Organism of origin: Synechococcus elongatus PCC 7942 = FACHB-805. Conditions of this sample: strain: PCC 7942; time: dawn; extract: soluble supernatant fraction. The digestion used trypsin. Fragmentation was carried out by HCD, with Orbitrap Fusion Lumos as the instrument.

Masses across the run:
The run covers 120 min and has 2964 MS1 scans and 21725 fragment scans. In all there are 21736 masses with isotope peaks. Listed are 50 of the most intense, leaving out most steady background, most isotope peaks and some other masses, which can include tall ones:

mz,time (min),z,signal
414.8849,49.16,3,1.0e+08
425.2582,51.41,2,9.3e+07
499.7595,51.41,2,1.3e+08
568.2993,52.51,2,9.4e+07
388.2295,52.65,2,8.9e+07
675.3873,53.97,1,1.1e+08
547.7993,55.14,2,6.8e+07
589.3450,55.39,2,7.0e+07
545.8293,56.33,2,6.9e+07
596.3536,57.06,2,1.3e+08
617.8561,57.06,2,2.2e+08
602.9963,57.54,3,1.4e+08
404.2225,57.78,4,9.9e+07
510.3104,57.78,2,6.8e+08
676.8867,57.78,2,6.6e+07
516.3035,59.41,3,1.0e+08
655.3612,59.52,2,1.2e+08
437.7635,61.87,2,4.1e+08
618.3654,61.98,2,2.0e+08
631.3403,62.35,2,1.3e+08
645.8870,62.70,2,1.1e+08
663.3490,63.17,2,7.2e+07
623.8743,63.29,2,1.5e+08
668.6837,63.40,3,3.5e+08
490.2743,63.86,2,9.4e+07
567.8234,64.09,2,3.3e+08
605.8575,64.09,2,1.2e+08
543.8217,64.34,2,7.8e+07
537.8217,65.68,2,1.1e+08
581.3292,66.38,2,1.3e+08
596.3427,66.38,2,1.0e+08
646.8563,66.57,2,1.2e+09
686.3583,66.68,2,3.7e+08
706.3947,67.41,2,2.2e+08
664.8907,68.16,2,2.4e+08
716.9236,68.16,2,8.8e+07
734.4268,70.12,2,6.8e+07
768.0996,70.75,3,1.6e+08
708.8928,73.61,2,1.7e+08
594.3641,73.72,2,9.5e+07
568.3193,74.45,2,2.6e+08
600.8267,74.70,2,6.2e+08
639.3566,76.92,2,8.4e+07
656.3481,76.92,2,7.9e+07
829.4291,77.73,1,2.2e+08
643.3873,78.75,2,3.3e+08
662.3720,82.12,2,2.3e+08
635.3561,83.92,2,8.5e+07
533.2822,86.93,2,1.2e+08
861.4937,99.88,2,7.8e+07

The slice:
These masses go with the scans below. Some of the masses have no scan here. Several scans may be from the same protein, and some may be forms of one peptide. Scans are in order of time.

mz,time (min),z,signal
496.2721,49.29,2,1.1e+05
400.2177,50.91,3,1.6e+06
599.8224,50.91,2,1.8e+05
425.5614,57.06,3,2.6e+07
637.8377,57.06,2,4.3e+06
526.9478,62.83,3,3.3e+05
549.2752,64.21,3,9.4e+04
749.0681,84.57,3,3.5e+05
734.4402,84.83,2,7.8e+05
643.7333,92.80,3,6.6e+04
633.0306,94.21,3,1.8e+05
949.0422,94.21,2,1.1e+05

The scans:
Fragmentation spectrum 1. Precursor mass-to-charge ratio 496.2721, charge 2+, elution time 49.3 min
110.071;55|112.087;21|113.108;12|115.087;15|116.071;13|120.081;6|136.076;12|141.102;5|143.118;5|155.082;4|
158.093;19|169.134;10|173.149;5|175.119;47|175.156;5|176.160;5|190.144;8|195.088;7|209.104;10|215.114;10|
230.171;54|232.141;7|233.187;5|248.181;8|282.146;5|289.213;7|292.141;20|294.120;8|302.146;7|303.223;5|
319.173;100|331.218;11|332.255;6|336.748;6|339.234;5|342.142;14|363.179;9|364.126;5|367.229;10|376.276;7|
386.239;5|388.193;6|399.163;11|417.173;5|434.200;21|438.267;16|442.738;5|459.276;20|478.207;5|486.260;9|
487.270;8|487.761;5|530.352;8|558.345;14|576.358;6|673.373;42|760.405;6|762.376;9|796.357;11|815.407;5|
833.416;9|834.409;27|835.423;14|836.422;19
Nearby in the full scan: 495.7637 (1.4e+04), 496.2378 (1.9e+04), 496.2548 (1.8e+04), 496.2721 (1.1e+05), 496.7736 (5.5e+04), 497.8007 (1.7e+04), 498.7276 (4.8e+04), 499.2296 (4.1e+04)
Shortlist: {"[TMT6plex]-TQVN[Deamidated]SGR": 0.99}
Protein: Thiosulphate-binding protein (Synpcc7942_1686, Q31MK3)
Fragment annotation:
- 175.12: y1
- 232.14: y2
- 319.17: y3
- 434.20: y4
- 331.22: b1
- 459.28: b2
- 558.35: b3
- 673.37: b4
- 760.41: b5
- 158.09: y1-17
- 215.11: y2-17
- 302.15: y3-17
- 417.17: y4-17
- 303.22: a1
- 530.35: a3
- 487.27: precursor-18^2+
- 487.76: precursor-17^2+
- 112.09: Imm-R-17
- 230.17: intact tag

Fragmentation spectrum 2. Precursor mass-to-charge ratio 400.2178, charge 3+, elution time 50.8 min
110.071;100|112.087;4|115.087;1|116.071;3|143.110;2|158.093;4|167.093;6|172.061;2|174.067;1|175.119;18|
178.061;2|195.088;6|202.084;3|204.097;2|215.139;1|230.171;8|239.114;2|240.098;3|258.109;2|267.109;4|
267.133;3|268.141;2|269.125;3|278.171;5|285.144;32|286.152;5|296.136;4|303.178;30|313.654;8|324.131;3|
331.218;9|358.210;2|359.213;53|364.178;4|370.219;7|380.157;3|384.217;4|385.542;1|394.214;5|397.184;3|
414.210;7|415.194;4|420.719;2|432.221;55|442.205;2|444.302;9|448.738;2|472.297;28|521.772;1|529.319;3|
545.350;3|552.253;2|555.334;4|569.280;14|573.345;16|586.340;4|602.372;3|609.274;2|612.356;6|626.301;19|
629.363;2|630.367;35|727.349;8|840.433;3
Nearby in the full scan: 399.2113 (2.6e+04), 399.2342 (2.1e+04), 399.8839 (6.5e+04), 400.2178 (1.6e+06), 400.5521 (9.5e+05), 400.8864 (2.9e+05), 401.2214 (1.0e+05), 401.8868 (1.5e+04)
Shortlist: {"[TMT6plex]-ELTGHEQR": 0.99}
Protein: dITP/XTP pyrophosphatase (Synpcc7942_1266, Q31NS3)
Fragment annotation:
- 175.12: y1
- 303.18: y2
- 432.22: y3
- 569.28: y4
- 285.14: y4^2+
- 626.30: y5
- 313.65: y5^2+
- 727.35: y6
- 364.18: y6^2+
- 840.43: y7
- 420.72: y7^2+
- 359.21: b1
- 472.30: b2
- 573.35: b3
- 630.37: b4
- 384.22: b5^2+
- 448.74: b6^2+
- 158.09: y1-17
- 286.15: y2-17
- 414.21: y3-18
- 415.19: y3-17
- 552.25: y4-17
- 609.27: y5-17
- 555.33: b3-18
- 612.36: b4-18
- 331.22: a1
- 444.30: a2
- 545.35: a3
- 602.37: a4
- 394.21: precursor-18^3+
- 167.09: GH-28 internal
- 195.09: GH internal
- 215.14: LT internal
- 239.11: HE-28 internal
- 240.10: EQ-18 internal
- 258.11: EQ internal
- 267.11: HE internal
- 296.14: TGH internal
- 324.13: GHE internal
- 110.07: Imm-H
- 112.09: Imm-R-17
- 230.17: intact tag

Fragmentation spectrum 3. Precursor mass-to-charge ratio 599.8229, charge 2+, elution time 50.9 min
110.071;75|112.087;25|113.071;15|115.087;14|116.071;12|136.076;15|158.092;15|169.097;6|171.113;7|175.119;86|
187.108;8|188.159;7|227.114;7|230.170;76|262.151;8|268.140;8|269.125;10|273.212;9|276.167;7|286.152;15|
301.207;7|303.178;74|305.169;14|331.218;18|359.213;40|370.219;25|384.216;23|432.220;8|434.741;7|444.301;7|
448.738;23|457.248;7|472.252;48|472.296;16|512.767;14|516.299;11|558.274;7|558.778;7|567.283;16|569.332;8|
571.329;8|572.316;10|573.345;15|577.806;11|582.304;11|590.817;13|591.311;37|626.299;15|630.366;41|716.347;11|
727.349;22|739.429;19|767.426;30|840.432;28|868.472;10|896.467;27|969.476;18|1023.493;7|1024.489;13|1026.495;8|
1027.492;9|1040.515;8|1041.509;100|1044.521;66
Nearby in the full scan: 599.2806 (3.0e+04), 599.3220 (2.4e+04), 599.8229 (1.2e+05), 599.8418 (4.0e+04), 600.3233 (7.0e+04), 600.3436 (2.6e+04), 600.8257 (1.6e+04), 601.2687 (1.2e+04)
Same neutral mass as scan 2, in a different charge state and at about the same time. Shared peaks include scan 2's b5^2+, b6^2+, y1, y2, y3, y5, y6 and y7.
Shortlist: {"[TMT6plex]-ELTGHEQR": 0.99}
Protein: dITP/XTP pyrophosphatase (Synpcc7942_1266, Q31NS3)
Fragment annotation:
- 175.12: y1
- 303.18: y2
- 432.22: y3
- 626.30: y5
- 727.35: y6
- 840.43: y7
- 359.21: b1
- 472.30: b2
- 573.35: b3
- 630.37: b4
- 767.43: b5
- 384.22: b5^2+
- 896.47: b6
- 448.74: b6^2+
- 512.77: b7^2+
- 158.09: y1-17
- 286.15: y2-17
- 331.22: a1
- 444.30: a2
- 739.43: a5
- 868.47: a6
- 590.82: precursor-18^2+
- 591.31: precursor-17^2+
- 110.07: Imm-H
- 112.09: Imm-R-17
- 230.17: intact tag

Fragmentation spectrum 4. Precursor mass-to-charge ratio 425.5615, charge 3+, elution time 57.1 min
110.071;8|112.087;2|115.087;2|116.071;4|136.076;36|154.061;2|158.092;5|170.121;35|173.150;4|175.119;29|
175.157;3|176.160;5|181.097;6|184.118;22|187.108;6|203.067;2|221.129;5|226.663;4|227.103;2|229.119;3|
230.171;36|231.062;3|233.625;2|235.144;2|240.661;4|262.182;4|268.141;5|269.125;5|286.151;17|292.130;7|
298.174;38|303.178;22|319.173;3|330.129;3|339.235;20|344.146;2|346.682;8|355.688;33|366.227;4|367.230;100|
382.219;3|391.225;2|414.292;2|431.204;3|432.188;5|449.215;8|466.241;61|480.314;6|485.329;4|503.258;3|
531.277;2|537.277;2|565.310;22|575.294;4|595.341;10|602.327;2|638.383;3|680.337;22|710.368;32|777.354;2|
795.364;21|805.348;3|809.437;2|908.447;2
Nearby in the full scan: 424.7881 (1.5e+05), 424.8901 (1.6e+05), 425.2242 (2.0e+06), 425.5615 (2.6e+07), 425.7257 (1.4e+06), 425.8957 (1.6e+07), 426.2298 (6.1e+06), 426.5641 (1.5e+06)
Shortlist: {"[TMT6plex]-HLDDVYQR": 0.99}
Protein: Adenylosuccinate lyase (Synpcc7942_0315, Q31RH2)
Fragment annotation:
- 175.12: y1
- 303.18: y2
- 466.24: y3
- 233.63: y3^2+
- 565.31: y4
- 680.34: y5
- 795.36: y6
- 908.45: y7
- 367.23: b1
- 184.12: b1^2+
- 480.31: b2
- 240.66: b2^2+
- 595.34: b3
- 298.17: b3^2+
- 710.37: b4
- 355.69: b4^2+
- 809.44: b5
- 158.09: y1-17
- 286.15: y2-17
- 449.22: y3-17
- 777.35: y6-18
- 346.68: b4-18^2+
- 339.24: a1
- 203.07: DD-28 internal
- 229.12: LD internal
- 231.06: DD internal
- 292.13: YQ internal
- 330.13: DDV internal
- 344.15: LDD internal
- 110.07: Imm-H
- 112.09: Imm-R-17
- 136.08: Imm-Y
- 230.17: intact tag

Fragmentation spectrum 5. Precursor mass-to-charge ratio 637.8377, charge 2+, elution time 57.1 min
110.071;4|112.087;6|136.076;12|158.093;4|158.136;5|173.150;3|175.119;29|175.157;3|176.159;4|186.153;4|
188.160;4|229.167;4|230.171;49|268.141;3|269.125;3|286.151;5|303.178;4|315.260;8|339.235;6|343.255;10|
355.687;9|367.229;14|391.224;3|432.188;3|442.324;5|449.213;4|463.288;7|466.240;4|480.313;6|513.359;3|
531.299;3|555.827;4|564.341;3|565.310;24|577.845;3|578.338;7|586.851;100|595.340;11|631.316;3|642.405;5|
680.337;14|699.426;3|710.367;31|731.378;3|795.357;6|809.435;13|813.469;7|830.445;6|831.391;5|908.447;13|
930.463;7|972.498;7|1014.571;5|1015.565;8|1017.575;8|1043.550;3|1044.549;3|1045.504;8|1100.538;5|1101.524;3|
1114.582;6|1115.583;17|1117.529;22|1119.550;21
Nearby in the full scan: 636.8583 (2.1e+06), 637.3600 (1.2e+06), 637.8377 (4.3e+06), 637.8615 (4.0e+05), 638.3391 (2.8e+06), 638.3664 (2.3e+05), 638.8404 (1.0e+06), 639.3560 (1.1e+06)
Same neutral mass as scan 4, at another charge and at about the same time. Shared peaks include scan 4's b5, y1, y2, y3, y4, y5, y6 and y7.
Shortlist: {"[TMT6plex]-HLDDVYQR": 0.99}
Protein: Adenylosuccinate lyase (Synpcc7942_0315, Q31RH2)
Fragment annotation:
- 175.12: y1
- 303.18: y2
- 466.24: y3
- 565.31: y4
- 680.34: y5
- 795.36: y6
- 908.45: y7
- 367.23: b1
- 480.31: b2
- 595.34: b3
- 710.37: b4
- 355.69: b4^2+
- 809.44: b5
- 972.50: b6
- 158.09: y1-17
- 286.15: y2-17
- 449.21: y3-17
- 339.24: a1
- 110.07: Imm-H
- 112.09: Imm-R-17
- 136.08: Imm-Y
- 230.17: intact tag

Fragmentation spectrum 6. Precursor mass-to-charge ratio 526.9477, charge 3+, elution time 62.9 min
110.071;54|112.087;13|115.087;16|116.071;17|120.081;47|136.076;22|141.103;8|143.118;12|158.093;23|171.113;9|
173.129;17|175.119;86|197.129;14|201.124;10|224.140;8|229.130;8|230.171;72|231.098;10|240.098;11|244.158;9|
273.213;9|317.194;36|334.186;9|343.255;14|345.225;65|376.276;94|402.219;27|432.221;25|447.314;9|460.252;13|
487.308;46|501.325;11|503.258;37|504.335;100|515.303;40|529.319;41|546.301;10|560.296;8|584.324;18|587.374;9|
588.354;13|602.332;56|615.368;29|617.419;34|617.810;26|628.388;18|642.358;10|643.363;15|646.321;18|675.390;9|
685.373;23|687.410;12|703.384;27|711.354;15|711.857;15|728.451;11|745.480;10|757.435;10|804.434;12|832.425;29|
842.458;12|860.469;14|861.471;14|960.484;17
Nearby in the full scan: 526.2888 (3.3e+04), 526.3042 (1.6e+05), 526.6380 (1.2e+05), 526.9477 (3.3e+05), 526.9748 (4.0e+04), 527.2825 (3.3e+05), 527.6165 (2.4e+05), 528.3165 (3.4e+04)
Shortlist: none found

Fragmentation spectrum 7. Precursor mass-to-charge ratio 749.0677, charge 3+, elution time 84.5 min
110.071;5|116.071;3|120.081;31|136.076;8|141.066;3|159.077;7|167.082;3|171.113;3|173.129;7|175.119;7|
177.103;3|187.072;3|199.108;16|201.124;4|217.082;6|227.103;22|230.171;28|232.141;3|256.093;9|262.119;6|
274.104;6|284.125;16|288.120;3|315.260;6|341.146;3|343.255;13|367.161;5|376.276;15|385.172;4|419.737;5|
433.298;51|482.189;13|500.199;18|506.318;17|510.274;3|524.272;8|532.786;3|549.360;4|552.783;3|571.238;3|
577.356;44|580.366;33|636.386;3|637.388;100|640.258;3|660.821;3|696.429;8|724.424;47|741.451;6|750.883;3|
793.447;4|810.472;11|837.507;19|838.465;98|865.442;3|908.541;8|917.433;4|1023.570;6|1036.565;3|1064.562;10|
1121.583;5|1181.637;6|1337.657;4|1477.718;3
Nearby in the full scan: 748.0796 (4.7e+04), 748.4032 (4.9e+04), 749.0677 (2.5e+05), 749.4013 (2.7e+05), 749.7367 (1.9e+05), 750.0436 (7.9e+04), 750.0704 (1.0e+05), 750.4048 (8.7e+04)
Shortlist: {"[TMT6plex]-LYAFNPEGTDASLGFGK[TMT6plex]": 0.99}
Protein: TonB C-terminal domain-containing protein (Synpcc7942_2338, Q31KQ1)
Fragment annotation:
- 376.28: y1
- 433.30: y2
- 580.37: y3
- 637.39: y4
- 837.51: y6
- 908.54: y7
- 1023.57: y8
- 1181.64: y10
- 343.26: b1
- 506.32: b2
- 577.36: b3
- 724.42: b4
- 838.47: b5
- 1064.56: b7
- 1121.58: b8
- 1337.66: b10
- 1477.72: b12-18
- 315.26: a1
- 549.36: a3
- 696.43: a4
- 810.47: a5
- 1036.57: a7
- 141.07: GT-18 internal
- 159.08: GT internal
- 171.11: LG internal
- 173.13: SL-28 internal
- 187.07: EG internal
- 199.11: PE-28 internal
- 201.12: SL internal
- 217.08: TD internal
- 227.10: PE internal
- 256.09: GTD-18 internal
- 262.12: FN internal
- 274.10: GTD internal
- 284.13: PEG internal
- 288.12: EGT internal
- 341.15: NPE internal
- 385.17: PEGT internal
- 500.20: PEGTD internal
- 571.24: PEGTDA internal
- 120.08: Imm-F
- 136.08: Imm-Y
- 230.17: intact tag

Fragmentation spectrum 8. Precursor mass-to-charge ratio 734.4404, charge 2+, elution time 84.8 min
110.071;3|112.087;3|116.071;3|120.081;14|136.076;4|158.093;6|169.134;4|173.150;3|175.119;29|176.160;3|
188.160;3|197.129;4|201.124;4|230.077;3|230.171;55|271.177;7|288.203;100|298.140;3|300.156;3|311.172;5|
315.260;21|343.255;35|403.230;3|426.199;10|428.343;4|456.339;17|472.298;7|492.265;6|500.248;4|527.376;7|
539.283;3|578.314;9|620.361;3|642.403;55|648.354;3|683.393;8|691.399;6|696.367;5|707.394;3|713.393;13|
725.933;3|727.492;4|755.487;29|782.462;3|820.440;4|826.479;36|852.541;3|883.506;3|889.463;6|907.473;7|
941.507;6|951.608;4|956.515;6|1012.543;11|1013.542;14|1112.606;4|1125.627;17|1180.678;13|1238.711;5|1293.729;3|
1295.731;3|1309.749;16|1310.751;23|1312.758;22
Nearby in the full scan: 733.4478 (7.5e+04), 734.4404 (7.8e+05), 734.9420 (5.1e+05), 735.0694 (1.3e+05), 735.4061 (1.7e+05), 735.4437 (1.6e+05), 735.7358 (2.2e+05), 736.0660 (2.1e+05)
Shortlist: {"[TMT6plex]-LLADLPVNDLR": 0.99}
Protein: ATPase (Synpcc7942_0178, Q31RV9)
Fragment annotation:
- 175.12: y1
- 288.20: y2
- 403.23: y3
- 713.39: y6
- 826.48: y7
- 941.51: y8
- 1012.54: y9
- 1125.63: y10
- 343.26: b1
- 456.34: b2
- 527.38: b3
- 642.40: b4
- 755.49: b5
- 852.54: b6
- 951.61: b7
- 1180.68: b9
- 158.09: y1-17
- 271.18: y2-17
- 500.25: y4-17
- 696.37: y6-17
- 315.26: a1
- 428.34: a2
- 727.49: a5
- 725.93: precursor-17^2+
- 169.13: PV-28 internal
- 197.13: PV internal
- 230.08: ND internal
- 300.16: LAD internal
- 311.17: PVN internal
- 426.20: PVND internal
- 539.28: PVNDL internal
- 112.09: Imm-R-17
- 230.17: intact tag
- 1013.54: y9 iso1

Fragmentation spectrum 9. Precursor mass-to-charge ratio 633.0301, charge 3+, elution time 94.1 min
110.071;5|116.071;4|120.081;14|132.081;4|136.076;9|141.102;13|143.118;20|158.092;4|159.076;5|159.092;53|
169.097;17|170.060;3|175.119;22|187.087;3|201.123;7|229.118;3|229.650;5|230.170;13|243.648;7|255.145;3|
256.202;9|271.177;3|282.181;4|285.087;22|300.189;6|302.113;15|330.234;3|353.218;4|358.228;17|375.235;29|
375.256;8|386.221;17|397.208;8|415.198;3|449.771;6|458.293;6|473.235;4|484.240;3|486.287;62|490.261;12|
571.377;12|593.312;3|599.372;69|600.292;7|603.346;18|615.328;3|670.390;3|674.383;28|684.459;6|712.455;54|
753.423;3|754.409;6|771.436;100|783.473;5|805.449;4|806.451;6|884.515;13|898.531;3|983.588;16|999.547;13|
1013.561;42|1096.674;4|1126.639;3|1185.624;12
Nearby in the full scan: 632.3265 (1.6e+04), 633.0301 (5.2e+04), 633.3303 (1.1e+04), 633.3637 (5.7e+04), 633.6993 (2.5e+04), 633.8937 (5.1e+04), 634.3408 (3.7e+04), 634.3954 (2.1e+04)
Shortlist: {"[TMT6plex]-QQLIWDLPALDSLR": 0.99}
Protein: ATPase (Synpcc7942_0178, Q31RV9)
Fragment annotation:
- 175.12: y1
- 375.24: y3
- 490.26: y4
- 603.35: y5
- 674.38: y6
- 771.44: y7
- 386.22: y7^2+
- 884.52: y8
- 999.55: y9
- 1185.62: y10
- 593.31: y10^2+
- 358.23: b1
- 486.29: b2
- 599.37: b3
- 712.46: b4
- 898.53: b5
- 1013.56: b6
- 1126.64: b7
- 158.09: y1-17
- 271.18: y2-17
- 473.24: y4-17
- 753.42: y7-18
- 754.41: y7-17
- 330.23: a1
- 458.29: a2
- 571.38: a3
- 684.46: a4
- 141.10: PA-28 internal
- 169.10: PA internal
- 201.12: SL internal
- 229.12: DL internal
- 282.18: LPA internal
- 302.11: WD internal
- 397.21: DLPA internal
- 415.20: IWD internal
- 484.24: PALDS internal
- 159.09: Imm-W
- 230.17: intact tag

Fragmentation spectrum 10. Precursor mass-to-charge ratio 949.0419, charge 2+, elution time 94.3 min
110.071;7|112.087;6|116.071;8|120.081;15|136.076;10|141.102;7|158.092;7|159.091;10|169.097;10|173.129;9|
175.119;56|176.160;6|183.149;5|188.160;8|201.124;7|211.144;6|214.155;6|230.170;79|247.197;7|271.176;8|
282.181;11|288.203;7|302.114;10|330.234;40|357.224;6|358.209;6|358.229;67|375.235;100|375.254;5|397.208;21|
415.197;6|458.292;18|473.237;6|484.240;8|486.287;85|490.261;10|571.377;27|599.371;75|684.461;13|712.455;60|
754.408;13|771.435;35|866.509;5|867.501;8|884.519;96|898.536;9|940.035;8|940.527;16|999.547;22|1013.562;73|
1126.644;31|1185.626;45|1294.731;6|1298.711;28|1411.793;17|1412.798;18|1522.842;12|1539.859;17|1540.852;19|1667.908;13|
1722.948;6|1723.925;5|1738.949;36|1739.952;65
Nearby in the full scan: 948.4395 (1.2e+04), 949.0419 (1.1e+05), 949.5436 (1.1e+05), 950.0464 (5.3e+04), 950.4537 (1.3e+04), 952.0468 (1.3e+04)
Same neutral mass as scan 9, at another charge and at about the same time. Recurring here: scan 9's b7, y1, y3, y4, y7, y8, y9 and y10.
Shortlist: {"[TMT6plex]-QQLIWDLPALDSLR": 0.99}
Protein: ATPase (Synpcc7942_0178, Q31RV9)
Fragment annotation:
- 175.12: y1
- 288.20: y2
- 375.24: y3
- 490.26: y4
- 771.44: y7
- 884.52: y8
- 999.55: y9
- 1185.63: y10
- 1298.71: y11
- 1411.79: y12
- 1539.86: y13
- 358.23: b1
- 486.29: b2
- 599.37: b3
- 712.46: b4
- 898.54: b5
- 1013.56: b6
- 1126.64: b7
- 1294.73: b9
- 1522.84: b11
- 1722.95: b13
- 158.09: y1-17
- 271.18: y2-17
- 357.22: y3-18
- 358.21: y3-17
- 473.24: y4-17
- 754.41: y7-17
- 866.51: y8-18
- 867.50: y8-17
- 330.23: a1
- 458.29: a2
- 571.38: a3
- 684.46: a4
- 940.04: precursor-18^2+
- 940.53: precursor-17^2+
- 141.10: PA-28 internal
- 169.10: PA internal
- 173.13: SL-28 internal
- 183.15: LP-28 internal
- 201.12: SL internal
- 211.14: LP internal
- 282.18: LPA internal
- 302.11: WD internal
- 397.21: DLPA internal
- 415.20: IWD internal
- 484.24: PALDS internal
- 112.09: Imm-R-17
- 159.09: Imm-W
- 230.17: intact tag
- 1412.80: y12 iso1
- 1540.85: y13 iso1
- 1723.93: b13 iso1

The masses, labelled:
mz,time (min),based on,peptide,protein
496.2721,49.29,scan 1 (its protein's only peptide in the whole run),[TMT6plex]-TQVN[Deamidated]SGR,Thiosulphate-binding protein (Q31MK3) (rests on one peptide)
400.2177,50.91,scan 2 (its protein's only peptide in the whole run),[TMT6plex]-ELTGHEQR,dITP/XTP pyrophosphatase (Q31NS3) (rests on one peptide)
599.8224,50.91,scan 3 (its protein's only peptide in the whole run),[TMT6plex]-ELTGHEQR,dITP/XTP pyrophosphatase (Q31NS3) (rests on one peptide)
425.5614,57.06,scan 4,[TMT6plex]-HLDDVYQR,Adenylosuccinate lyase (Q31RH2)
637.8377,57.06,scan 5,[TMT6plex]-HLDDVYQR,Adenylosuccinate lyase (Q31RH2)
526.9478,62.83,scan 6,unknown,-
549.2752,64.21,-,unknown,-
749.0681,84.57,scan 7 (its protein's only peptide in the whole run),[TMT6plex]-LYAFNPEGTDASLGFGK[TMT6plex],TonB C-terminal domain-containing protein (Q31KQ1) (rests on one peptide)
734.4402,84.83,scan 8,[TMT6plex]-LLADLPVNDLR,ATPase (Q31RV9)
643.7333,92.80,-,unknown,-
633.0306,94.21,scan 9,[TMT6plex]-QQLIWDLPALDSLR,ATPase (Q31RV9)
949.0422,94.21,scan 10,[TMT6plex]-QQLIWDLPALDSLR,ATPase (Q31RV9)

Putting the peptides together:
- Scans 8, 9 and 10: 2 peptides of ATPase (Synpcc7942_0178, Q31RV9). These scans cover residues 105-118 and 295-305 of its 325 residues.